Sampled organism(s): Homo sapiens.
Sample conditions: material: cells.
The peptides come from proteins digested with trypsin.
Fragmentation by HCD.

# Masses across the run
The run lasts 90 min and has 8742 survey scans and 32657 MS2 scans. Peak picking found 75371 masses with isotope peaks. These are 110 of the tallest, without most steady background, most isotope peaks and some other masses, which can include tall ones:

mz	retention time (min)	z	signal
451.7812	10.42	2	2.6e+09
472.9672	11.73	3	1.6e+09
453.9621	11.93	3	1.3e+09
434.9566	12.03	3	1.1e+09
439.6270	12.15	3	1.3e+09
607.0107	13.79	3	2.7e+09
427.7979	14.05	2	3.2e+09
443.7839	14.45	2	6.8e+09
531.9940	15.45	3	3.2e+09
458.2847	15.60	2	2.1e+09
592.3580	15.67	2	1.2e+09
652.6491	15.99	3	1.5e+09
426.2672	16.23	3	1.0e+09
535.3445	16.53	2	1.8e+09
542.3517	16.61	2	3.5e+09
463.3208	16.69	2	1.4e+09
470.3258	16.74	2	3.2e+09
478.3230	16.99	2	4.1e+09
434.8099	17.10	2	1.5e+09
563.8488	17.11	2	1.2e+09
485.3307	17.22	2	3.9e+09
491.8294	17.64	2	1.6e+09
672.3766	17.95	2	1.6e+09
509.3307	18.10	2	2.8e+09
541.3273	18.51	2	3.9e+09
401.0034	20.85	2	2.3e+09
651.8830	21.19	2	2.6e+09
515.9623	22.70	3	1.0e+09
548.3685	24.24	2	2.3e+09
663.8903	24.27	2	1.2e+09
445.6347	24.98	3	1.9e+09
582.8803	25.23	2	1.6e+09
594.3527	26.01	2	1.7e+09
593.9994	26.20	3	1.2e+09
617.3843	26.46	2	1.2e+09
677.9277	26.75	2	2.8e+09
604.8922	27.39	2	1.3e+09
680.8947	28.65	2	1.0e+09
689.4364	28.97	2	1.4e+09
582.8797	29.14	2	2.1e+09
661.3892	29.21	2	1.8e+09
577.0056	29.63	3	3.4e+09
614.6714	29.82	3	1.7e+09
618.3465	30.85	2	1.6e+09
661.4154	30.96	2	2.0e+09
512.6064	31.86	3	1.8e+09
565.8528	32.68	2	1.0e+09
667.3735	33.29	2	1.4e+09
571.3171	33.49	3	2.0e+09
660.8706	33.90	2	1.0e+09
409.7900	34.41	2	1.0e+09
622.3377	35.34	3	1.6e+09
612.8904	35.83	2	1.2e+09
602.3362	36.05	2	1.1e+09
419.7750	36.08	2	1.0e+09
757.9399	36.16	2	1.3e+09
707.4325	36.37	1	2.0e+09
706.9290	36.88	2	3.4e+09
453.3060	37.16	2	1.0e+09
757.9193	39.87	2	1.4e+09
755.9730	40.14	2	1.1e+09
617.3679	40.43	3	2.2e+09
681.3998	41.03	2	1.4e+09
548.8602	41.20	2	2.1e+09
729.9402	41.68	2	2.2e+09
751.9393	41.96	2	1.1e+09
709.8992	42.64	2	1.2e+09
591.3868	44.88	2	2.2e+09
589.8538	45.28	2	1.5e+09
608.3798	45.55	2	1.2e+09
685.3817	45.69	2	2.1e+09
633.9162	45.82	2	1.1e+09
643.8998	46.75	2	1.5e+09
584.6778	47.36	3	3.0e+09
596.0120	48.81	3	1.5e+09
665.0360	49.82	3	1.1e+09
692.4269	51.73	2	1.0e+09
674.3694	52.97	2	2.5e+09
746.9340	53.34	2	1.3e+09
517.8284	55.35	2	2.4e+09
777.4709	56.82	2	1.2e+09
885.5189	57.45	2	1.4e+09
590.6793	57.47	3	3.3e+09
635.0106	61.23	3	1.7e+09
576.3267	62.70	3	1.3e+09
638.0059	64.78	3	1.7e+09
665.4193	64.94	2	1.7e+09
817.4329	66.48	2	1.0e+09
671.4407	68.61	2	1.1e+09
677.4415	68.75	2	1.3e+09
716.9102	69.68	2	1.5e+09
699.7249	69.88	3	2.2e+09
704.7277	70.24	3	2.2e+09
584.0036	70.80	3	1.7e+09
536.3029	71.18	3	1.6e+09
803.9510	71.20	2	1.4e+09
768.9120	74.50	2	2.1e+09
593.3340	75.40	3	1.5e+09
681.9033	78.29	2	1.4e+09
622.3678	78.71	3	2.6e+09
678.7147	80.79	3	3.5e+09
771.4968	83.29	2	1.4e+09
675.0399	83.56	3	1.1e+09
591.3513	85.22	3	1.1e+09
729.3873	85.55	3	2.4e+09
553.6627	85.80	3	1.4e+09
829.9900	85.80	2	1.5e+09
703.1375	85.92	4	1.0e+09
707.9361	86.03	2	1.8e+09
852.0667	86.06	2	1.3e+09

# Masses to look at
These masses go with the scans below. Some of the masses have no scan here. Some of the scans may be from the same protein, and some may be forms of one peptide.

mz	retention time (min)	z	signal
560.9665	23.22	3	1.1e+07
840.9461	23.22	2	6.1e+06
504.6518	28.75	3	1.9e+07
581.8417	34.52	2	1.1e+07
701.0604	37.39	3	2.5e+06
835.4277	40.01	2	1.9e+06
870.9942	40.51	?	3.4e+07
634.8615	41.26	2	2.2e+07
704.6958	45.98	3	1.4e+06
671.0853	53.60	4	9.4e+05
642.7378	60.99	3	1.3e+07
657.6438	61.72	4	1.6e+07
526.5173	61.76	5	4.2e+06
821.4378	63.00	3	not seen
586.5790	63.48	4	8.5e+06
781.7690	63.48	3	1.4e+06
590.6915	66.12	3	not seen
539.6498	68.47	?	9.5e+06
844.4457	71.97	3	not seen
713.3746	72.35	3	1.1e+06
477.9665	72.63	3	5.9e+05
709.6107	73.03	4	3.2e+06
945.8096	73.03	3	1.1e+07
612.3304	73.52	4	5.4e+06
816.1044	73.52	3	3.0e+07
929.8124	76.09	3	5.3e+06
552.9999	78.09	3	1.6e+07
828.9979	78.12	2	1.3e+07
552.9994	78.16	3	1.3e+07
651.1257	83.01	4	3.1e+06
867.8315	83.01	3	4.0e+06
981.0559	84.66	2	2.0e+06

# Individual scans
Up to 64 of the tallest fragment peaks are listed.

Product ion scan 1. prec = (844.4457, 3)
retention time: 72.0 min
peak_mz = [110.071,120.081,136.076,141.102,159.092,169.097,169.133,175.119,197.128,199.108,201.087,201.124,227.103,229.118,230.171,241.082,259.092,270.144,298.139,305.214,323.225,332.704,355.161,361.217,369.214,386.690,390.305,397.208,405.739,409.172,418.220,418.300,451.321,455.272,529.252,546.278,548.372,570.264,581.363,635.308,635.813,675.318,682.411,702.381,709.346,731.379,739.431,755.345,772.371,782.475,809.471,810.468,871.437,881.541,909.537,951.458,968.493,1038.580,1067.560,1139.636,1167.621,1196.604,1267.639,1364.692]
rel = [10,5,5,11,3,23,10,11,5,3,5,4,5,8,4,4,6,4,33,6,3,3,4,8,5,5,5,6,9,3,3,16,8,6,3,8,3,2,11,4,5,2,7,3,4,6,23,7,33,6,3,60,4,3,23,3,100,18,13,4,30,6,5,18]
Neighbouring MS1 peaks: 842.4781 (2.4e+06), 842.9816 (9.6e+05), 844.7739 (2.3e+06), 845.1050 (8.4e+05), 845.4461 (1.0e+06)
Proposed peptide: (+304.21)-IYTGAVEEPAEVPVPEQGWR
Assignment confidence: 0.99
Protein: Malonate--CoA ligase ACSF3, mitochondrial (ACSF3, Q4G176)
Annotation: 136.076 is Imm-Y, 141.102 is internal-PA-28, 159.092 is Imm-W, 169.097 is internal-PA, 169.133 is internal-VP-28, 175.119 is y1, 197.128 is internal-VP, 199.108 is internal-EP-28, 201.087 is internal-AE, 201.124 is internal-VE-28, 227.103 is internal-EP, 229.118 is internal-VE, 241.082 is internal-EE-18, 259.092 is internal-EE, 298.139 is internal-EPA, 305.214 is whole tag, 355.161 is internal-PEQ, 386.690 is y6^2+, 390.305 is a1, 397.208 is internal-PAEV, 418.220 is y3, 418.300 is b1, 529.252 is y4-17, 546.278 is y4, 581.363 is b2, 675.318 is y5, 682.411 is b3, 739.431 is b4, 755.345 is y6-17, 772.371 is y6, 782.475 is a5, 810.468 is b5, 871.437 is y7, 881.541 is a6, 909.537 is b6, 951.458 is y8-17, 968.493 is y8, 1038.580 is b7, 1067.560 is y9, 1167.621 is b8, 1196.604 is y10, 1267.639 is y11, 1364.692 is y12

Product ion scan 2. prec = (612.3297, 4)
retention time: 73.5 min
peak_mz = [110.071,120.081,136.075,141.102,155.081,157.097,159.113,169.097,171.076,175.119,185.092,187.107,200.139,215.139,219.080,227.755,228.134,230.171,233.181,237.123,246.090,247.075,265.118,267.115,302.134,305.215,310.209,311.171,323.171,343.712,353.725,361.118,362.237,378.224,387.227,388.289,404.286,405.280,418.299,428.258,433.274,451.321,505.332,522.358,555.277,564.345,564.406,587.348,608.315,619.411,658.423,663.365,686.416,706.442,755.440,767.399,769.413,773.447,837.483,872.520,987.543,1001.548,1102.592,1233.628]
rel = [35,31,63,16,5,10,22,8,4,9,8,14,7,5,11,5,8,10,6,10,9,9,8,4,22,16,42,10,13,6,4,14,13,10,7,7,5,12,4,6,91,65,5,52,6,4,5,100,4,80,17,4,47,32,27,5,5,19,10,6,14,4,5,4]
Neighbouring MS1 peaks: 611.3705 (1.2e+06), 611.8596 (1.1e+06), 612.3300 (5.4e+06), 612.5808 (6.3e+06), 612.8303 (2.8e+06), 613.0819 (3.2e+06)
Proposed peptide: (+304.21)-GAPGVSVDMNITYMSPAK(+304.21)
Assignment confidence: 0.99
Protein: Acyl-coenzyme A thioesterase 13 (ACOT13, Q9NPJ3)
Annotation: 136.075 is Imm-Y, 141.102 is internal-AP-28, 155.081 is internal-PG, 157.097 is internal-GV, 159.113 is internal-VS-28, 169.097 is internal-AP, 185.092 is internal-SP, 187.107 is internal-VS, 200.139 is internal-NI-28, 215.139 is internal-IT, 219.080 is internal-MS, 228.134 is internal-NI, 237.123 is internal-TY-28, 246.090 is internal-MN, 247.075 is internal-DM, 265.118 is internal-TY, 302.134 is internal-SVD, 305.215 is whole tag, 310.209 is y3^2+, 353.725 is y4^2+, 361.118 is internal-DMN, 362.237 is b1, 405.280 is a2, 433.274 is b2, 451.321 is y1, 505.332 is y2-17, 522.358 is y2, 555.277 is internal-PGVSVD, 587.348 is b4, 619.411 is y3, 658.423 is a5, 686.416 is b5, 706.442 is y4, 755.440 is b6-18, 773.447 is b6, 837.483 is y5, 872.520 is b7, 987.543 is b8

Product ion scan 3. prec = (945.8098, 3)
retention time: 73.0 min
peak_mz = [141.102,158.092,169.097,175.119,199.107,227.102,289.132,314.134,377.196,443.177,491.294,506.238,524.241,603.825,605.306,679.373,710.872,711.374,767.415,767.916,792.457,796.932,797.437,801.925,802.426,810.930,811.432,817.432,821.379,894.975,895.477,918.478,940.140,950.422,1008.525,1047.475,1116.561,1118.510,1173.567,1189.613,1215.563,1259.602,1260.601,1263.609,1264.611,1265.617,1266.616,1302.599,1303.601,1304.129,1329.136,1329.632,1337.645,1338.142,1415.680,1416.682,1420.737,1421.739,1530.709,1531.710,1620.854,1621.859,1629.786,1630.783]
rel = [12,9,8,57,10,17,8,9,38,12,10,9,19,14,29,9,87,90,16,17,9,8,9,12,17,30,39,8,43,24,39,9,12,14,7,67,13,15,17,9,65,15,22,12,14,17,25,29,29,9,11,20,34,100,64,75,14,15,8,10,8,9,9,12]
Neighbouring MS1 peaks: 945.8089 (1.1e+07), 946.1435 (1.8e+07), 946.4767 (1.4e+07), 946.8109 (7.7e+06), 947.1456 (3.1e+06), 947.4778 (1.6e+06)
Proposed peptide: (+304.21)-WSTLREEVDLSPAPESEVEAMR
Assignment confidence: 0.99
Protein: Protein AAR2 homolog (AAR2, Q9Y312)
Annotation: 141.102 is internal-PA-28, 158.092 is y1-17, 169.097 is internal-PA, 175.119 is y1, 199.107 is internal-PE-28, 227.102 is internal-PE, 289.132 is y2-17, 314.134 is internal-PES, 377.196 is y3, 443.177 is internal-PESE, 491.294 is b1, 506.238 is y4, 524.241 is y9^2+, 603.825 is b7^2+, 605.306 is y5, 679.373 is b3, 710.872 is b9^2+, 711.374 is b9^2+ isotope, 767.415 is b10^2+, 767.916 is b10^2+ isotope, 792.457 is b4, 801.925 is b11-18^2+, 802.426 is b11-18^2+ isotope, 810.930 is b11^2+, 811.432 is b11^2+ isotope, 821.379 is y7, 894.975 is b13^2+, 895.477 is b13^2+ isotope, 940.140 is parent-17^3+, 950.422 is y8, 1047.475 is y9, 1118.510 is y10, 1189.613 is b7-17, 1215.563 is y11, 1302.599 is y12, 1303.601 is y12 isotope, 1415.680 is y13, 1416.682 is y13 isotope, 1420.737 is b9, 1421.739 is b9 isotope, 1530.709 is y14, 1531.710 is y14 isotope, 1620.854 is b11, 1621.859 is b11 isotope, 1629.786 is y15, 1630.783 is y15 isotope

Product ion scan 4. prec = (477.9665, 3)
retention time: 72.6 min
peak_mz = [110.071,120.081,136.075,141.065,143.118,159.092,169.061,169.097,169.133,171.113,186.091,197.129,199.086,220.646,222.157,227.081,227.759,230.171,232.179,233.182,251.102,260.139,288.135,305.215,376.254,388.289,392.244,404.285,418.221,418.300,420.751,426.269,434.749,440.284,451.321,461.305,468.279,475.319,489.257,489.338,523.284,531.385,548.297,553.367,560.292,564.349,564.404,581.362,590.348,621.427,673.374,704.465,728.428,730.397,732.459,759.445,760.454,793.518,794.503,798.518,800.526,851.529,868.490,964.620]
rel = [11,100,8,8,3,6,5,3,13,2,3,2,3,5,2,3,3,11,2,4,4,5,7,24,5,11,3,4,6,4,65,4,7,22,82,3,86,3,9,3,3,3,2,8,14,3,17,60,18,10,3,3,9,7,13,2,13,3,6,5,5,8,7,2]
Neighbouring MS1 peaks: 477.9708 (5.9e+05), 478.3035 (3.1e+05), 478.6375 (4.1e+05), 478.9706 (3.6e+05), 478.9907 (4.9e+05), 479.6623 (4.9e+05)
Proposed peptide: (+304.21)-YLFT(-18.01)GLK(+304.21)
Assignment confidence: 0.90
Protein: Ubiquitin carboxyl-terminal hydrolase 14 (USP14, P54578)
Annotation: 120.081 is Imm-F, 136.075 is Imm-Y, 141.065 is internal-T(-18.01)G, 143.118 is internal-GL-28, 171.113 is internal-GL, 288.135 is internal-FT(-18.01)G, 305.215 is whole tag, 426.269 is y5^2+, 440.284 is a1, 451.321 is y1, 468.279 is b1, 553.367 is a2, 564.404 is y2, 581.362 is b2, 621.427 is y3, 704.465 is y4, 728.428 is b3, 851.529 is y5, 868.490 is b5, 964.620 is y6

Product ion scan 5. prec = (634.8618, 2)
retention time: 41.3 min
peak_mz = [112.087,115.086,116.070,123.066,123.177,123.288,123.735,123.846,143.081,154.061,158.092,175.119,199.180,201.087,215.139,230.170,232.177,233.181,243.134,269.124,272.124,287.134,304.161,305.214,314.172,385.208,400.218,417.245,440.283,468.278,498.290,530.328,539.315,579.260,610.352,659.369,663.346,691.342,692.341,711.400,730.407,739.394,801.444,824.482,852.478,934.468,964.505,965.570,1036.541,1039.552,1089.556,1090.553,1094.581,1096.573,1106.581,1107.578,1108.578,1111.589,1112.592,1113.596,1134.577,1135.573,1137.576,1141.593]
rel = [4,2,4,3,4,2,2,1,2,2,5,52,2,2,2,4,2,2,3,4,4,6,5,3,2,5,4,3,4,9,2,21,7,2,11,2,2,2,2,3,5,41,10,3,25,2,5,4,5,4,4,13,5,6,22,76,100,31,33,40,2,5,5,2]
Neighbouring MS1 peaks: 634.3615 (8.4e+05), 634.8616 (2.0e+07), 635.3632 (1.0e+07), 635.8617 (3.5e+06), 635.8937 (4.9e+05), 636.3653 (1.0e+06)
Proposed peptide: (+304.21)-YAAELIER
Assignment confidence: 0.99
Protein: DDB1- and CUL4-associated factor 1 (DCAF1, Q9Y4B6)
Annotation: 112.087 is Imm-R-17, 158.092 is y1-17, 175.119 is y1, 272.124 is internal-AAE, 287.134 is y2-17, 304.161 is y2, 305.214 is whole tag, 314.172 is internal-AEL, 385.208 is internal-AAEL, 400.218 is y3-17, 417.245 is y3, 440.283 is a1, 468.278 is b1, 530.328 is y4, 539.315 is b2, 610.352 is b3, 659.369 is y5, 711.400 is a4, 730.407 is y6, 739.394 is b4, 801.444 is y7, 824.482 is a5, 852.478 is b5, 965.570 is b6

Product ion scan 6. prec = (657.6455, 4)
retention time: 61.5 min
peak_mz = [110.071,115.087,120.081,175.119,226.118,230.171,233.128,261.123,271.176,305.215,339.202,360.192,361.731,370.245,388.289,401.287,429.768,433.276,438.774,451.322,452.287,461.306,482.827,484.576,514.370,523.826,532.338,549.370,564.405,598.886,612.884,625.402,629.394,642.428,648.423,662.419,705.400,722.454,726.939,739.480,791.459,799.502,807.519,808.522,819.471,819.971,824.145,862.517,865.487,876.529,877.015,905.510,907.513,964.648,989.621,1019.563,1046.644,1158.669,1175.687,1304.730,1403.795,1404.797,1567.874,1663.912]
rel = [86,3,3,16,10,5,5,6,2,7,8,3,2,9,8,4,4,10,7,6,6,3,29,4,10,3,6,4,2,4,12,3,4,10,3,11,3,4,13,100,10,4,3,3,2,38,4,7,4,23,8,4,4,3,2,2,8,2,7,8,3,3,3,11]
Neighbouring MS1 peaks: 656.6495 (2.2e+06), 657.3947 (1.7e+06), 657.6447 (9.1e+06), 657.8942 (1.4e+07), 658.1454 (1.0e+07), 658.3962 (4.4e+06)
Proposed peptide: (+304.21)-QVK(+304.21)PYVEEGLHPQIIIR
Assignment confidence: 0.99
Protein: T-complex protein 1 subunit eta (CCT7, Q99832)
Annotation: 110.071 is Imm-H, 175.119 is y1, 226.118 is internal-PQ, 233.128 is internal-PY-28, 261.123 is internal-PY, 271.176 is y2-17, 305.215 is whole tag, 339.202 is internal-PQI, 360.192 is internal-PYV, 361.731 is y6-17^2+, 370.245 is y6^2+, 401.287 is y3, 433.276 is b1, 438.774 is y7^2+, 452.287 is internal-PQII, 482.827 is b3^2+, 514.370 is y4, 523.826 is y9^2+, 532.338 is b2, 612.884 is b5^2+, 625.402 is y5-17, 642.428 is y5, 662.419 is b6^2+, 705.400 is b13^3+, 722.454 is y6-17, 726.939 is b7^2+, 739.480 is y6, 791.459 is b8^2+, 819.971 is b9^2+, 964.648 is b3, 989.621 is y8, 1046.644 is y9, 1158.669 is y10-17, 1175.687 is y10, 1304.730 is y11, 1403.795 is y12, 1404.797 is y12 isotope, 1663.912 is y14

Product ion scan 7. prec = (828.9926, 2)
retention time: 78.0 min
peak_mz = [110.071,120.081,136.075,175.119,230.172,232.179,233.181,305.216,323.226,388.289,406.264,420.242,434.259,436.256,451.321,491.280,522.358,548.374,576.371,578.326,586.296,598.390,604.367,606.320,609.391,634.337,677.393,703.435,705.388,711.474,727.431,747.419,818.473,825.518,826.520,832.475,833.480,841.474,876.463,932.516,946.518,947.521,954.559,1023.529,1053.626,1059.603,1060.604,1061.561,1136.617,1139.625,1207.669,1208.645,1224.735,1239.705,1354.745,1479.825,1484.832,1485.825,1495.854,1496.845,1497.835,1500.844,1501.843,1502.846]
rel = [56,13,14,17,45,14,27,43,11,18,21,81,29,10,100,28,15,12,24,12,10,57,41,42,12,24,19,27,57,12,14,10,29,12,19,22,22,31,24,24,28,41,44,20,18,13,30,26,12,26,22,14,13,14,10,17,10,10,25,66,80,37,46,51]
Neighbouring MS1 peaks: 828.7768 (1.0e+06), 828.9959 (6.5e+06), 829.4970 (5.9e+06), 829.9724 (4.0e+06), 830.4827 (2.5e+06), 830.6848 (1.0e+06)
Proposed peptide: (+304.21)-EGIVENLFK(+304.21)
Assignment confidence: 0.99
Protein: DDB1- and CUL4-associated factor 1 (DCAF1, Q9Y4B6)
Annotation: 120.081 is Imm-F, 305.216 is whole tag, 406.264 is a1, 434.259 is b1, 451.321 is y1, 491.280 is b2, 576.371 is a3, 598.390 is y2, 604.367 is b3, 703.435 is b4, 711.474 is y3, 825.518 is y4, 832.475 is b5, 833.480 is b5 isotope, 946.518 is b6, 954.559 is y5, 1053.626 is y6, 1059.603 is b7
Looks chimeric with: (+304.21)-DWVLNEFK(+304.21) (2+), giving 606.320 is b2, 705.388 is b3, 727.431 is y3, 818.473 is b4, 841.474 is y4, 932.516 is b5, 1061.561 is b6, 1239.705 is y7

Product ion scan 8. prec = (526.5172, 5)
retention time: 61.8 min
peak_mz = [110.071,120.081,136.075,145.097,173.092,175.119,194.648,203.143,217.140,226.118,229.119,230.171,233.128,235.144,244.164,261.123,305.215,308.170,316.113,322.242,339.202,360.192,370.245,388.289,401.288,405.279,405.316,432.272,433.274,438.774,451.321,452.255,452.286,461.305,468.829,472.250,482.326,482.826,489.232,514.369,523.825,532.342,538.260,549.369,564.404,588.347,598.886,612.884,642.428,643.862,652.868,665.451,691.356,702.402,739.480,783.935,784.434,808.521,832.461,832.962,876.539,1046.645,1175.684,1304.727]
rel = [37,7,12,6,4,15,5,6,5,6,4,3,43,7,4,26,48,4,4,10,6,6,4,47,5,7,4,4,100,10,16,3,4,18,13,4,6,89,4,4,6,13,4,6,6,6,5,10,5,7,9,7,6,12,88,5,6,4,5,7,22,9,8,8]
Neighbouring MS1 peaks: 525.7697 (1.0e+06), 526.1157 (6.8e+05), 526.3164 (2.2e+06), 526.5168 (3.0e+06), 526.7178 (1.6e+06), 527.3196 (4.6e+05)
Proposed peptide: (+304.21)-QVK(+304.21)PYVEEGLHPQIIIR selected as M+1
Assignment confidence: 0.99
Protein: T-complex protein 1 subunit eta (CCT7, Q99832)
Annotation: 110.071 is Imm-H, 136.075 is Imm-Y, 175.119 is y1, 226.118 is internal-PQ, 229.119 is internal-VE, 233.128 is internal-PY-28, 261.123 is internal-PY, 305.215 is whole tag, 308.170 is internal-GLH, 316.113 is internal-EEG, 339.202 is internal-PQI, 360.192 is internal-PYV, 370.245 is y6^2+, 401.288 is y3, 405.279 is a1, 433.274 is b1, 438.774 is y7^2+, 452.286 is internal-PQII, 482.826 is b3^2+, 489.232 is internal-PYVE, 514.369 is y4, 523.825 is y9^2+, 532.342 is b2, 588.347 is y10^2+, 612.884 is b5^2+, 642.428 is y5, 643.862 is y11-18^2+, 652.868 is y11^2+, 702.402 is y12^2+, 739.480 is y6, 783.935 is y13^2+, 784.434 is y13^2+ isotope, 832.461 is y14^2+, 832.962 is y14^2+ isotope, 876.539 is y7, 1046.645 is y9, 1175.684 is y10, 1304.727 is y11

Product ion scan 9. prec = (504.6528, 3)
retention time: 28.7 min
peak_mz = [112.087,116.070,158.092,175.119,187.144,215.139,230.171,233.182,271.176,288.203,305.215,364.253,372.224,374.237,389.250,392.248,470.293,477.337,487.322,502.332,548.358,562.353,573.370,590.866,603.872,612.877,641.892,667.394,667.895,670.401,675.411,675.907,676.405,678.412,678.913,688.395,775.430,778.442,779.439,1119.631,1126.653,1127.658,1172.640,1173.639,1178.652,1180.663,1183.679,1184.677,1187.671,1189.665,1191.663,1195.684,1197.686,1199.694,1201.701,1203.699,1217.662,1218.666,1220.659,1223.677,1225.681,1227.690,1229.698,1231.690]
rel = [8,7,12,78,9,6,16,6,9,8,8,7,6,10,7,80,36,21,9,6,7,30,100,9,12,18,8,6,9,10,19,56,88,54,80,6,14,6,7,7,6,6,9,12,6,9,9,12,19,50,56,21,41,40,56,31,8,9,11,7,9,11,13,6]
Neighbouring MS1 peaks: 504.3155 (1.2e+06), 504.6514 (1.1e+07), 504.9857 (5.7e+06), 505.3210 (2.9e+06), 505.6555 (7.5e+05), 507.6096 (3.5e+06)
Proposed peptide: (+304.21)-K(+304.21)SDALTLR
Assignment confidence: 0.99
Protein: V-type proton ATPase subunit D (ATP6V1D, Q9Y5K8)
Annotation: 112.087 is Imm-R-17, 158.092 is y1-17, 175.119 is y1, 271.176 is y2-17, 288.203 is y2, 305.215 is whole tag, 372.224 is y3-17, 389.250 is y3, 470.293 is b3^2+, 502.332 is y4, 562.353 is b5^2+, 573.370 is y5, 603.872 is b6-18^2+, 612.877 is b6^2+, 688.395 is y6, 775.430 is y7

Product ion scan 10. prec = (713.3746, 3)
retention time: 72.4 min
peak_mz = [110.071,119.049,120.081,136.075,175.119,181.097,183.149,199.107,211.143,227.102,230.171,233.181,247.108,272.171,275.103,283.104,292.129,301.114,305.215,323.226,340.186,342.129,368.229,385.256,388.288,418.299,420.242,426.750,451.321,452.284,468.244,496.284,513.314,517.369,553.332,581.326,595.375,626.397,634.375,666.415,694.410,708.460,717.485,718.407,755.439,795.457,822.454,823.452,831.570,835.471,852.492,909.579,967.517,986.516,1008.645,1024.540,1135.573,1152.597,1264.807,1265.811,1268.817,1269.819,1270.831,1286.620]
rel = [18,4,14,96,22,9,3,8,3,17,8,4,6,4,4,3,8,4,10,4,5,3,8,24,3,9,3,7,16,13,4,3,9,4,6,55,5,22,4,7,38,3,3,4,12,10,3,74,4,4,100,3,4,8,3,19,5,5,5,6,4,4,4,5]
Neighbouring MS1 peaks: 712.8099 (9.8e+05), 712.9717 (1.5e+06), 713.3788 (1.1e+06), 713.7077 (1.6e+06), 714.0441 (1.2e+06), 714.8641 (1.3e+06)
Proposed peptide: (+304.21)-FEIEYQGDPELQPIR
Assignment confidence: 0.99
Protein: Sphingomyelin phosphodiesterase 4 (SMPD4, Q9NXE4)
Annotation: 120.081 is Imm-F, 136.075 is Imm-Y, 175.119 is y1, 183.149 is internal-PI-28, 199.107 is internal-PE-28, 211.143 is internal-PI, 227.102 is internal-PE, 292.129 is internal-YQ, 301.114 is internal-QGD, 305.215 is whole tag, 340.186 is internal-PEL, 342.129 is internal-DPE, 368.229 is y3-17, 385.256 is y3, 426.750 is y7^2+, 452.284 is b1, 468.244 is internal-PELQ, 496.284 is y4-17, 513.314 is y4, 553.332 is a2, 581.326 is b2, 626.397 is y5, 666.415 is a3, 694.410 is b3, 755.439 is y6, 795.457 is a4, 823.452 is b4, 835.471 is y7-17, 852.492 is y7, 967.517 is y8, 986.516 is b5, 1024.540 is y9, 1135.573 is y10-17, 1152.597 is y10, 1286.620 is b8

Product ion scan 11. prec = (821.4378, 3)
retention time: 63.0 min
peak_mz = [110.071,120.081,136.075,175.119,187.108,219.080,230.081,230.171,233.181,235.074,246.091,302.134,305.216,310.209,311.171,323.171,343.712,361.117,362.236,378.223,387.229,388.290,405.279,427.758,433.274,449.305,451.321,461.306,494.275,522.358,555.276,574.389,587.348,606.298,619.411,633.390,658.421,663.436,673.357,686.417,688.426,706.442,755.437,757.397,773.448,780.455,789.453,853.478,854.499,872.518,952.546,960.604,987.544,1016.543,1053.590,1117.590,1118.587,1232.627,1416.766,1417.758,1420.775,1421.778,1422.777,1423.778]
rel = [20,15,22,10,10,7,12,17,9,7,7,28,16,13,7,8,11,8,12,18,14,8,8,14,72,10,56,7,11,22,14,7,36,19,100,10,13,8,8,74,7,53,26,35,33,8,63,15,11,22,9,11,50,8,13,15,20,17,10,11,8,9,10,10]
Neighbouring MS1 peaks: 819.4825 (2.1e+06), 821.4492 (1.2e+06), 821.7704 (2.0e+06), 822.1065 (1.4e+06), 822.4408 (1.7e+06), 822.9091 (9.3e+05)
Compared with scan 2, the neutral mass is about 16.00 Da heavier. Shared peaks include scan 2's b6, b7, b8, y1, y2, y3, y3^2+ and y4. Shifted by that mass: scan 2's y5 to 853.478.
Proposed peptide: (+304.21)-GAPGVSVDMNITYM(+15.99)SPAK(+304.21)
Assignment confidence: 0.99
Protein: Acyl-coenzyme A thioesterase 13 (ACOT13, Q9NPJ3)
Annotation: 136.075 is Imm-Y, 187.108 is internal-VS, 235.074 is internal-M(+15.99)S, 246.091 is internal-MN, 302.134 is internal-SVD, 305.216 is whole tag, 310.209 is y3^2+, 361.117 is internal-DMN, 362.236 is b1, 405.279 is a2, 433.274 is b2, 451.321 is y1, 522.358 is y2, 555.276 is internal-PGVSVD, 587.348 is b4, 619.411 is y3, 658.421 is a5, 686.417 is b5, 688.426 is y4-18, 706.442 is y4, 755.437 is b6-18, 773.448 is b6, 853.478 is y5, 854.499 is b7-18, 872.518 is b7, 952.546 is y6-64, 987.544 is b8, 1016.543 is y6, 1053.590 is y7-64, 1117.590 is y7, 1118.587 is b9, 1232.627 is b10

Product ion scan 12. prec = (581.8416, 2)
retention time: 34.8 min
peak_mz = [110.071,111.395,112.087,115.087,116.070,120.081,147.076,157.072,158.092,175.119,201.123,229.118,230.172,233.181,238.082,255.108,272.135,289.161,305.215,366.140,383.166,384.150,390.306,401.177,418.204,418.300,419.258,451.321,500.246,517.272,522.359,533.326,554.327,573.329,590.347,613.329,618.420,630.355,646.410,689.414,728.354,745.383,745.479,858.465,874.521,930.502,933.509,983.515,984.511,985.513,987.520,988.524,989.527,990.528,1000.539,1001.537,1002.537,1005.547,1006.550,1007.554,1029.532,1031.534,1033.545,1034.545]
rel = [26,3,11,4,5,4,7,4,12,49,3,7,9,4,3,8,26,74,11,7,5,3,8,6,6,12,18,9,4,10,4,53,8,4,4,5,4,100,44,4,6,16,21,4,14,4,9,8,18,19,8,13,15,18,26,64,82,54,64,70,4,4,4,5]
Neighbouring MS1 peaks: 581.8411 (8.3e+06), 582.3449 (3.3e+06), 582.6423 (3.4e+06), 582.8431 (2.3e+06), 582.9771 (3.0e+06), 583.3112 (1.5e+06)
Proposed peptide: (+304.21)-IDIVENR
Assignment confidence: 0.99
Protein: Argininosuccinate synthase (ASS1, P00966)
Annotation: 112.087 is Imm-R-17, 158.092 is y1-17, 175.119 is y1, 201.123 is internal-DI-28, 229.118 is internal-DI, 272.135 is y2-17, 289.161 is y2, 305.215 is whole tag, 390.306 is a1, 401.177 is y3-17, 418.204 is y3, 418.300 is b1, 500.246 is y4-17, 517.272 is y4, 533.326 is b2, 573.329 is parent-17^2+, 613.329 is y5-17, 618.420 is a3, 630.355 is y5, 646.410 is b3, 728.354 is y6-17, 745.383 is y6, 745.479 is b4, 874.521 is b5

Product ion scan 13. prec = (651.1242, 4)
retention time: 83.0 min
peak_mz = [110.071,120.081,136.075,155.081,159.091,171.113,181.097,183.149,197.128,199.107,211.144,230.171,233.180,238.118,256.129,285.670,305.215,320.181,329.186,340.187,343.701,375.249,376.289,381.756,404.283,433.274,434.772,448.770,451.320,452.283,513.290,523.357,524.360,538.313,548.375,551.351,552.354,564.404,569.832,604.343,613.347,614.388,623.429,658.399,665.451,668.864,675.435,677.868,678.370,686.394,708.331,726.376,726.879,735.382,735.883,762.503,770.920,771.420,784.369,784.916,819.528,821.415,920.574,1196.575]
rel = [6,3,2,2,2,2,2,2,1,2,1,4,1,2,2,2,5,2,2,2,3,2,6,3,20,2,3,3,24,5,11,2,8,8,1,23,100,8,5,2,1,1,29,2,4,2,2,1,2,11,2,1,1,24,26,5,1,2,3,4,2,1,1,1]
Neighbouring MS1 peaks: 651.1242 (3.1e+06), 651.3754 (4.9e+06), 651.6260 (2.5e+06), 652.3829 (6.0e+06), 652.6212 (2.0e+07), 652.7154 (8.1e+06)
Proposed peptide: (+304.21)-FPHPIEISEDVITGPTIK(+304.21)
Assignment confidence: 0.99
Protein: Natural cytotoxicity triggering receptor 3 ligand 1 (NCR3LG1, Q68D85)
Annotation: 110.071 is Imm-H, 120.081 is Imm-F, 238.118 is internal-TGP-18, 256.129 is internal-TGP, 305.215 is whole tag, 340.187 is internal-PIE, 343.701 is b3^2+, 381.756 is y4^2+, 448.770 is b5^2+, 451.320 is y1, 452.283 is b1, 513.290 is b6^2+, 564.404 is y2, 569.832 is b7^2+, 604.343 is b8-18^2+, 613.347 is b8^2+, 658.399 is a3, 665.451 is y3, 668.864 is b9-18^2+, 677.868 is b9^2+, 678.370 is b9^2+ isotope, 686.394 is b3, 726.376 is b10-18^2+, 726.879 is b10-18^2+ isotope, 735.382 is b10^2+, 735.883 is b10^2+ isotope, 762.503 is y4, 784.916 is b11^2+, 819.528 is y5, 920.574 is y6

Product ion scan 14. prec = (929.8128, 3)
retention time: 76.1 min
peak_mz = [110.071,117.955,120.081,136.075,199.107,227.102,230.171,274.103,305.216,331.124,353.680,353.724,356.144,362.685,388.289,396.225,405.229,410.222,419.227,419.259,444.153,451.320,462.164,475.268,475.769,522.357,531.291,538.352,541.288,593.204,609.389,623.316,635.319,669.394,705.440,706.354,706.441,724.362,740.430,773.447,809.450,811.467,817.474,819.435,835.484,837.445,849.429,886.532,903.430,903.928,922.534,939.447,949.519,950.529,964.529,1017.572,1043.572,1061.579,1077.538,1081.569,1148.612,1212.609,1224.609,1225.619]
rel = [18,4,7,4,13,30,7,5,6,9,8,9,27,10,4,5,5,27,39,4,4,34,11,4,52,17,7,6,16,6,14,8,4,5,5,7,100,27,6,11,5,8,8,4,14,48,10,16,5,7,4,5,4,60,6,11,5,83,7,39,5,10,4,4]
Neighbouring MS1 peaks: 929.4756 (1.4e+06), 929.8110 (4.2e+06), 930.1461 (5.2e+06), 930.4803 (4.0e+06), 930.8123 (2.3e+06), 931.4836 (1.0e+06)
Proposed peptide: (+304.21)-NGM(+15.99)TLLMMGSADALPEEPSAK(+304.21)
Assignment confidence: 0.99
Protein: Ubiquitin carboxyl-terminal hydrolase 14 (USP14, P54578)
Annotation: 199.107 is internal-PE-28, 227.102 is internal-PE, 274.103 is internal-SAD, 305.216 is whole tag, 331.124 is internal-GSAD, 353.724 is y4^2+, 356.144 is internal-PEE, 419.259 is b1, 451.320 is y1, 522.357 is y2, 531.291 is y7^2+, 609.389 is y3, 623.316 is b3, 706.354 is b4-18, 706.441 is y4, 724.362 is b4, 773.447 is b5-64, 809.450 is a5, 817.474 is y5-18, 819.435 is b5-18, 835.484 is y5, 837.445 is b5, 886.532 is b6-64, 922.534 is a6, 950.529 is b6, 964.529 is y6, 1017.572 is b7-64, 1043.572 is y7-18, 1061.579 is y7, 1081.569 is b7, 1148.612 is b8-64, 1212.609 is b8

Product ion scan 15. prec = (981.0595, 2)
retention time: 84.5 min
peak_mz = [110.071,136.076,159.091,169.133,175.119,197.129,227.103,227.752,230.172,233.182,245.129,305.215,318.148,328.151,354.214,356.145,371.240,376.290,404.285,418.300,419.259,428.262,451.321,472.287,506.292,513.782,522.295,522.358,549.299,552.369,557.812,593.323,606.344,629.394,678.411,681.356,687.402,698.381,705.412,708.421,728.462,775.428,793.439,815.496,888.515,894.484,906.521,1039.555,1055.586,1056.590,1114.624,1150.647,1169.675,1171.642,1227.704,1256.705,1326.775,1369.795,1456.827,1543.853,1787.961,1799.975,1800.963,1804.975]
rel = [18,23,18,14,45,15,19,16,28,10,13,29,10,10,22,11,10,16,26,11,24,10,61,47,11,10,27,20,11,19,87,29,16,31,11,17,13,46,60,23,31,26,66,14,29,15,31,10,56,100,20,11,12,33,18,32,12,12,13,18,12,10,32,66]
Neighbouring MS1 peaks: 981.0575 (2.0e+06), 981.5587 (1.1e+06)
Proposed peptide: (+304.21)-NSSISIPFIPETPVR
Assignment confidence: 0.99
Protein: Abnormal spindle-like microcephaly-associated protein (ASPM, Q8IZT6)
Annotation: 175.119 is y1, 305.215 is whole tag, 328.151 is internal-PET, 354.214 is y3-17, 371.240 is y3, 419.259 is b1, 472.287 is y4, 506.292 is b2, 593.323 is b3, 681.356 is y6-17, 698.381 is y6, 775.428 is b5-18, 793.439 is b5, 888.515 is b6-18, 906.521 is b6, 1055.586 is y9, 1150.647 is b8

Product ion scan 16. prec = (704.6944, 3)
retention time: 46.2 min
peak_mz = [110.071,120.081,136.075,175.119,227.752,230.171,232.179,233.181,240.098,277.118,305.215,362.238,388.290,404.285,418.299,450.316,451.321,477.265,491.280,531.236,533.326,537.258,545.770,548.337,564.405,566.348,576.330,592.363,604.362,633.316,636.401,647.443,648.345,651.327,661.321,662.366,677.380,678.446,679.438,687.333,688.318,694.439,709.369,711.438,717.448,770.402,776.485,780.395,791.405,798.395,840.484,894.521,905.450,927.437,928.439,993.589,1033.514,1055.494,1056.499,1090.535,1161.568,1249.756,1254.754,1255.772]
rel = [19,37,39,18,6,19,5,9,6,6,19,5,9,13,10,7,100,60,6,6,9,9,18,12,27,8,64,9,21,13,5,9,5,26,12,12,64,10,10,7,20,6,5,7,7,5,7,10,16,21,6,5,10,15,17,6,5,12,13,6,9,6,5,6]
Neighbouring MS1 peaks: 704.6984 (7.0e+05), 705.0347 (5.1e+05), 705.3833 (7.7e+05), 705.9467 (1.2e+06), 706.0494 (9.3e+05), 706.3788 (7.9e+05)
Proposed peptide: (+304.21)-DSGSFEQYSENIK(+304.21)
Assignment confidence: 0.99
Protein: Abnormal spindle-like microcephaly-associated protein (ASPM, Q8IZT6)
Annotation: 120.081 is Imm-F, 136.075 is Imm-Y, 305.215 is whole tag, 451.321 is y1, 564.405 is y2, 633.316 is b4-18, 651.327 is b4, 678.446 is y3, 770.402 is a5, 798.395 is b5, 894.521 is y5, 927.437 is b6, 928.439 is b6 isotope, 1055.494 is b7, 1056.499 is b7 isotope

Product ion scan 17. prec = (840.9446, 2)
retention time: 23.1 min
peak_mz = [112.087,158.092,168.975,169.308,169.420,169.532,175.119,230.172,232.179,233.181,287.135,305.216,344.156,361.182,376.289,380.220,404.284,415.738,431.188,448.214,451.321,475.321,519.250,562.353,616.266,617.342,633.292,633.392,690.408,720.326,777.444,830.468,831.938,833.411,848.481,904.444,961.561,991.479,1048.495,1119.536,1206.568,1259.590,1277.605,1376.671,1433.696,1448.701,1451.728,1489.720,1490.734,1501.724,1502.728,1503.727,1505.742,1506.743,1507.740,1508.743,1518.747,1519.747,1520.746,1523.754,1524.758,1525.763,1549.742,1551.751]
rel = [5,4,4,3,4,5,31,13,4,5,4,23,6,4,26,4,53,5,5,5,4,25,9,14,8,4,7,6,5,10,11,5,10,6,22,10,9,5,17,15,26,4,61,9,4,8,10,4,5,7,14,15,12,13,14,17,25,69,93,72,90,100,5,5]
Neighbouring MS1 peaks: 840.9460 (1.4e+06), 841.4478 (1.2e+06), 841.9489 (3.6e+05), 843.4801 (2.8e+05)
Proposed peptide: (+304.21)-VASAGSAISNASGER
Assignment confidence: 0.99
Protein: E3 ubiquitin-protein ligase MIB1 (MIB1, Q86YT6)
Annotation: 112.087 is Imm-R-17, 158.092 is y1-17, 175.119 is y1, 287.135 is y2-17, 305.216 is whole tag, 344.156 is y3-17, 361.182 is y3, 376.289 is a1, 404.284 is b1, 431.188 is y4-17, 448.214 is y4, 475.321 is b2, 519.250 is y5, 562.353 is b3, 616.266 is y6-17, 633.292 is y6, 633.392 is b4, 690.408 is b5, 720.326 is y7, 777.444 is b6, 830.468 is b7-18, 831.938 is parent-18^2+, 833.411 is y8, 848.481 is b7, 904.444 is y9, 961.561 is b8, 991.479 is y10, 1048.495 is y11, 1119.536 is y12, 1206.568 is y13, 1259.590 is y14-18, 1277.605 is y14

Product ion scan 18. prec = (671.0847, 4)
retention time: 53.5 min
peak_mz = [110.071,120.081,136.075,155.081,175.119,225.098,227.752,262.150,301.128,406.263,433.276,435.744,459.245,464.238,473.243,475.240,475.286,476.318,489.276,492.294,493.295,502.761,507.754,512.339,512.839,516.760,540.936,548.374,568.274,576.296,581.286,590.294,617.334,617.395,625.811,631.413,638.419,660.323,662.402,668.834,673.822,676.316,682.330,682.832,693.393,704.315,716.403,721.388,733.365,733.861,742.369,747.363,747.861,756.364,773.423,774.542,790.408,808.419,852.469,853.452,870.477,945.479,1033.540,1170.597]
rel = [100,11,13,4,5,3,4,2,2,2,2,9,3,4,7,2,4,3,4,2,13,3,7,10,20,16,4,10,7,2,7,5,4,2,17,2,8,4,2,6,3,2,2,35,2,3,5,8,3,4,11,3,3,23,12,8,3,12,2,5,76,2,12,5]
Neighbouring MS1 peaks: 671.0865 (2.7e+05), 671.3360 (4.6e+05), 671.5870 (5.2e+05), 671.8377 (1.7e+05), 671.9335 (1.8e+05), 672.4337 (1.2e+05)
Proposed peptide: (+304.21)-TSPMSHSFANFHYPGVQNLSR
Assignment confidence: 0.99
Protein: WD repeat-containing protein 47 (WDR47, O94967)
Annotation: 110.071 is Imm-H, 120.081 is Imm-F, 136.075 is Imm-Y, 155.081 is internal-PG, 175.119 is y1, 225.098 is internal-SH, 262.150 is y2, 301.128 is internal-HY, 406.263 is b1, 435.744 is y8^2+, 464.238 is b6-18^2+, 473.243 is b6^2+, 475.286 is b2-18, 489.276 is y4, 493.295 is b2, 507.754 is b7-18^2+, 516.760 is b7^2+, 581.286 is b8-18^2+, 590.294 is b8^2+, 617.334 is y5, 625.811 is b9^2+, 673.822 is b10-18^2+, 682.832 is b10^2+, 693.393 is a4, 716.403 is y6, 721.388 is b4, 747.363 is b11-18^2+, 747.861 is b11-17^2+, 756.364 is b11^2+, 773.423 is y7, 790.408 is b5-18, 808.419 is b5, 852.469 is y8-18, 853.452 is y8-17, 870.477 is y8, 945.479 is b6, 1033.540 is y9, 1170.597 is y10

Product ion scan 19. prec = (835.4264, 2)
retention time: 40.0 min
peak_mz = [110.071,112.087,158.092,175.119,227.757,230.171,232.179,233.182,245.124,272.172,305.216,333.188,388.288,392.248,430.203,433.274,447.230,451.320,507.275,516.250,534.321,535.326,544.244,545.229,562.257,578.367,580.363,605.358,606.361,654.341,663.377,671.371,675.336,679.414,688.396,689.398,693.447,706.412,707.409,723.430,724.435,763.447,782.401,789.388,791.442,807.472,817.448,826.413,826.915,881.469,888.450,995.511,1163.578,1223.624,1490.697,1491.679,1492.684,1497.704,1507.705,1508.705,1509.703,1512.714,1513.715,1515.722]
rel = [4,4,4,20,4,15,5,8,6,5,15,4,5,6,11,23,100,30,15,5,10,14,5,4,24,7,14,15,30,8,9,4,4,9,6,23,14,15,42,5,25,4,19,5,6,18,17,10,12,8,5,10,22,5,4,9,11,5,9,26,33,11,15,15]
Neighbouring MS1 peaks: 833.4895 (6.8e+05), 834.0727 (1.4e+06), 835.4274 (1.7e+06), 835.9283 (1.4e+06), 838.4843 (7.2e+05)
Proposed peptide: (+304.21)-SDFQVNLN(+0.98)NASR
Assignment confidence: 0.99
Protein: Catenin delta-1 (CTNND1, O60716)
Annotation: 112.087 is Imm-R-17, 158.092 is y1-17, 175.119 is y1, 245.124 is y2-17, 305.216 is whole tag, 333.188 is y3, 392.248 is b1, 430.203 is y4-17, 447.230 is y4, 507.275 is b2, 544.244 is y5-18, 545.229 is y5-17, 562.257 is y5, 654.341 is b3, 675.336 is y6, 782.401 is b4, 789.388 is y7, 826.413 is parent-18^2+, 826.915 is parent-17^2+, 881.469 is b5, 888.450 is y8, 995.511 is b6, 1163.578 is y10, 1223.624 is b8

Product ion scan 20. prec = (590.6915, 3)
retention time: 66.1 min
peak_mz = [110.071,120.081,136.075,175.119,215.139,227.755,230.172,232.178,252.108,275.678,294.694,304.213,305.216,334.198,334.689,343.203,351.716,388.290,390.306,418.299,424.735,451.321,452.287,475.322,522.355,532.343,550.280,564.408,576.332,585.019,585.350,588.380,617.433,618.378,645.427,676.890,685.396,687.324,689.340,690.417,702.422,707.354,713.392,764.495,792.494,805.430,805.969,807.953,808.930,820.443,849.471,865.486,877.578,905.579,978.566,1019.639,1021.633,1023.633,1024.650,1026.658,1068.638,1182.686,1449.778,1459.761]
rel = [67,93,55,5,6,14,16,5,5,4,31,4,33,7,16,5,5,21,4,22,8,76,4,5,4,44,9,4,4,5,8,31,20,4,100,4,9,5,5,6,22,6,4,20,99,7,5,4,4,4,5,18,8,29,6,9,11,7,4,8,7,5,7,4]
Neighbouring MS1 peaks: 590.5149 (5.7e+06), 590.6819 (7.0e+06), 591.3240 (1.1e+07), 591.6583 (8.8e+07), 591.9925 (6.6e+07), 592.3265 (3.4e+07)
Proposed peptide: (+304.21)-IGGLFIYNHK(+304.21)
Assignment confidence: 0.99
Protein: AP-2 complex subunit mu (AP2M1, Q96CW1)
Annotation: 110.071 is Imm-H, 120.081 is Imm-F, 136.075 is Imm-Y, 252.108 is internal-NH, 294.694 is y2^2+, 305.216 is whole tag, 343.203 is y3-17^2+, 351.716 is y3^2+, 390.306 is a1, 418.299 is b1, 424.735 is y4-17^2+, 451.321 is y1, 475.322 is b2, 532.343 is b3, 585.019 is parent-17^3+, 585.350 is parent-17^3+ isotope, 588.380 is y2, 617.433 is a4, 645.427 is b4, 676.890 is y9^2+, 685.396 is y3-17, 702.422 is y3, 764.495 is a5, 792.494 is b5, 865.486 is y4, 905.579 is b6, 978.566 is y5, 1068.638 is b7, 1182.686 is b8

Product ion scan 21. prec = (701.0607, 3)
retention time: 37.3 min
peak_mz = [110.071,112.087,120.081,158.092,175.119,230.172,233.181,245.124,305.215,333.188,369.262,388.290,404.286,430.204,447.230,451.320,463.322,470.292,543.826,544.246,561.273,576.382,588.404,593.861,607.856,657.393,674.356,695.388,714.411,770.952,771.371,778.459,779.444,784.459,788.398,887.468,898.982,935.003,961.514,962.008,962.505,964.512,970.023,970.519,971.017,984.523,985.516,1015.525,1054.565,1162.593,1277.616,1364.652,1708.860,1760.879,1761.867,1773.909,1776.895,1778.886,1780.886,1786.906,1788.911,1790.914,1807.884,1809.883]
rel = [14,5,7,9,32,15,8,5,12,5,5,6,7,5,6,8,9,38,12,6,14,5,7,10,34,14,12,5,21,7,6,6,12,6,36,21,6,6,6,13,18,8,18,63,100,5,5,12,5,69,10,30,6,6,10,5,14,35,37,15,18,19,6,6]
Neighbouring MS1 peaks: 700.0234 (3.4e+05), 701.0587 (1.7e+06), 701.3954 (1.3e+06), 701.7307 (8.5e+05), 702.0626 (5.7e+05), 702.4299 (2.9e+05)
Relative to scan 19, this peptide measures about 431.32 Da heavier. Recurring here: that scan's y1, y3 and y4.
Proposed peptide: (+304.21)-K(+304.21)SDFQVNLNNASR
Assignment confidence: 0.99
Protein: Catenin delta-1 (CTNND1, O60716)
Annotation: 112.087 is Imm-R-17, 120.081 is Imm-F, 158.092 is y1-17, 175.119 is y1, 245.124 is y2-17, 305.215 is whole tag, 333.188 is y3, 369.262 is b1^2+, 430.204 is y4-17, 447.230 is y4, 470.292 is b3^2+, 543.826 is b4^2+, 544.246 is y5-17, 561.273 is y5, 607.856 is b5^2+, 657.393 is b6^2+, 674.356 is y6, 695.388 is parent-17^3+, 714.411 is b7^2+, 770.952 is b8^2+, 771.371 is y7-17, 788.398 is y7, 887.468 is y8, 1015.525 is y9, 1162.593 is y10, 1277.616 is y11, 1364.652 is y12

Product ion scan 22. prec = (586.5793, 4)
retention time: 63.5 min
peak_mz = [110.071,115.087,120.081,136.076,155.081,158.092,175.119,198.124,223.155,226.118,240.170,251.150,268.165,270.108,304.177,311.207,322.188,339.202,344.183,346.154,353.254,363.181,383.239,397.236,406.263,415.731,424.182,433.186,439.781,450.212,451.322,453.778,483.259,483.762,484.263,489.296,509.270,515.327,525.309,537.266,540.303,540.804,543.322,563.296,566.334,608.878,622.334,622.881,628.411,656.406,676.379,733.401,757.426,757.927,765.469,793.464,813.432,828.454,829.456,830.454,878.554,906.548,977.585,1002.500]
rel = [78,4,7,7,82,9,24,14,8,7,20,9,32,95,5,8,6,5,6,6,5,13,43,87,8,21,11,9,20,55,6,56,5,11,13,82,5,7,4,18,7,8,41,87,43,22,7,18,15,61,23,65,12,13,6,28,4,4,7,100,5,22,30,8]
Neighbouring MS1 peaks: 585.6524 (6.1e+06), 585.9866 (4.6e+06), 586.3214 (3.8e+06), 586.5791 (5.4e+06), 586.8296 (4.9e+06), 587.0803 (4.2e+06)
Proposed peptide: (+304.21)-THIHLAPGLPGDPGIISGMR
Assignment confidence: 0.99
Protein: tRNA 2'-phosphotransferase 1 (TRPT1, Q86TN4)
Annotation: 110.071 is Imm-H, 155.081 is internal-PG, 158.092 is y1-17, 175.119 is y1, 223.155 is internal-HI-28, 226.118 is internal-APG, 251.150 is internal-HI, 268.165 is internal-PGL, 270.108 is internal-PGD, 322.188 is internal-HLA, 339.202 is internal-LAPG, 346.154 is y3-17, 363.181 is y3, 397.236 is b4^2+, 406.263 is b1, 415.731 is y8^2+, 424.182 is internal-PGDPG, 433.186 is y4-17, 450.212 is y4, 453.778 is b5^2+, 489.296 is b6^2+, 515.327 is a2, 525.309 is b2-18, 537.266 is internal-PGLPGD, 543.322 is b2, 563.296 is y5, 566.334 is b8^2+, 622.881 is b9^2+, 628.411 is a3, 656.406 is b3, 676.379 is y6, 733.401 is y7, 757.426 is b12^2+, 757.927 is b12^2+ isotope, 765.469 is a4, 793.464 is b4, 813.432 is y8-17, 830.454 is y8, 878.554 is a5, 906.548 is b5, 977.585 is b6, 1002.500 is y10

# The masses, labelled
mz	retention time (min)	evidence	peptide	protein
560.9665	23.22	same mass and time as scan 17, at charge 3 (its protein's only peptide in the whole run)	(+304.21)-VASAGSAISNASGER	MIB1 (rests on one peptide)
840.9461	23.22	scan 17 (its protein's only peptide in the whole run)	(+304.21)-VASAGSAISNASGER	MIB1 (rests on one peptide)
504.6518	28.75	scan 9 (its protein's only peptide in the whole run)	(+304.21)-K(+304.21)SDALTLR	ATP6V1D (rests on one peptide)
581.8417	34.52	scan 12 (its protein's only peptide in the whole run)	(+304.21)-IDIVENR	ASS1 (rests on one peptide)
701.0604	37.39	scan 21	(+304.21)-K(+304.21)SDFQVNLNNASR	CTNND1
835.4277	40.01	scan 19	(+304.21)-SDFQVNLN(+0.98)NASR	CTNND1
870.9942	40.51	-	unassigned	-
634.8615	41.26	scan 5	(+304.21)-YAAELIER	DCAF1
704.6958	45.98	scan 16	(+304.21)-DSGSFEQYSENIK(+304.21)	ASPM
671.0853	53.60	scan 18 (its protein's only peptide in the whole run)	(+304.21)-TSPMSHSFANFHYPGVQNLSR	WDR47 (rests on one peptide)
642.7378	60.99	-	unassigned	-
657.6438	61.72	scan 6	(+304.21)-QVK(+304.21)PYVEEGLHPQIIIR	CCT7
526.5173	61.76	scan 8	(+304.21)-QVK(+304.21)PYVEEGLHPQIIIR selected as M+1	CCT7
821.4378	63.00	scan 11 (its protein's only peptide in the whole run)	(+304.21)-GAPGVSVDMNITYM(+15.99)SPAK(+304.21)	ACOT13 (rests on one peptide)
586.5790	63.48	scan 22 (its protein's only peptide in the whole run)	(+304.21)-THIHLAPGLPGDPGIISGMR	TRPT1 (rests on one peptide)
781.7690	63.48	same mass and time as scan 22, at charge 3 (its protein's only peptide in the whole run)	(+304.21)-THIHLAPGLPGDPGIISGMR	TRPT1 (rests on one peptide)
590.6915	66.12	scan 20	(+304.21)-IGGLFIYNHK(+304.21)	AP2M1
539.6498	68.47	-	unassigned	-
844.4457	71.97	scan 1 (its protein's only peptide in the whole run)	(+304.21)-IYTGAVEEPAEVPVPEQGWR	ACSF3 (rests on one peptide)
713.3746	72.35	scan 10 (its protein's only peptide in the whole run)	(+304.21)-FEIEYQGDPELQPIR	SMPD4 (rests on one peptide)
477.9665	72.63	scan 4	(+304.21)-YLFT(-18.01)GLK(+304.21)	USP14
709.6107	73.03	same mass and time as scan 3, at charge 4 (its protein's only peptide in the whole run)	(+304.21)-WSTLREEVDLSPAPESEVEAMR	AAR2 (rests on one peptide)
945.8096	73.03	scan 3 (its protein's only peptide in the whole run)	(+304.21)-WSTLREEVDLSPAPESEVEAMR	AAR2 (rests on one peptide)
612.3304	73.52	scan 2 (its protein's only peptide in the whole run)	(+304.21)-GAPGVSVDMNITYMSPAK(+304.21)	ACOT13 (rests on one peptide)
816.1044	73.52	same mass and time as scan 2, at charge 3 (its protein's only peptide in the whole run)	(+304.21)-GAPGVSVDMNITYMSPAK(+304.21)	ACOT13 (rests on one peptide)
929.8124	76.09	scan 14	(+304.21)-NGM(+15.99)TLLMMGSADALPEEPSAK(+304.21)	USP14
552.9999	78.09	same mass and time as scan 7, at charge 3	(+304.21)-EGIVENLFK(+304.21)	DCAF1
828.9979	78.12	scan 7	(+304.21)-EGIVENLFK(+304.21)	DCAF1
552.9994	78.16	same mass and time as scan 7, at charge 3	(+304.21)-EGIVENLFK(+304.21)	DCAF1
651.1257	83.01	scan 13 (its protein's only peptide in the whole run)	(+304.21)-FPHPIEISEDVITGPTIK(+304.21)	NCR3LG1 (rests on one peptide)
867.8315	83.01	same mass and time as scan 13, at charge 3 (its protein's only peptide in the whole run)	(+304.21)-FPHPIEISEDVITGPTIK(+304.21)	NCR3LG1 (rests on one peptide)
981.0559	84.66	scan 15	(+304.21)-NSSISIPFIPETPVR	ASPM

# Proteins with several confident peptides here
- Scans 4 and 14: 2 peptides of Ubiquitin carboxyl-terminal hydrolase 14 (USP14, P54578). These scans cover residues 65-85 and 285-291 of its 494 residues.
- Scans 5 and 7: 2 peptides of DDB1- and CUL4-associated factor 1 (DCAF1, Q9Y4B6). These scans cover residues 126-134 and 808-815 of its 1507 residues.
- Scans 15 and 16: 2 peptides of Abnormal spindle-like microcephaly-associated protein (ASPM, Q8IZT6). These scans cover residues 1102-1114 and 3424-3438 of its 3477 residues.
- Scans 19 and 21: 2 peptides of Catenin delta-1 (CTNND1, O60716). These scans cover residues 846-858 of its 968 residues.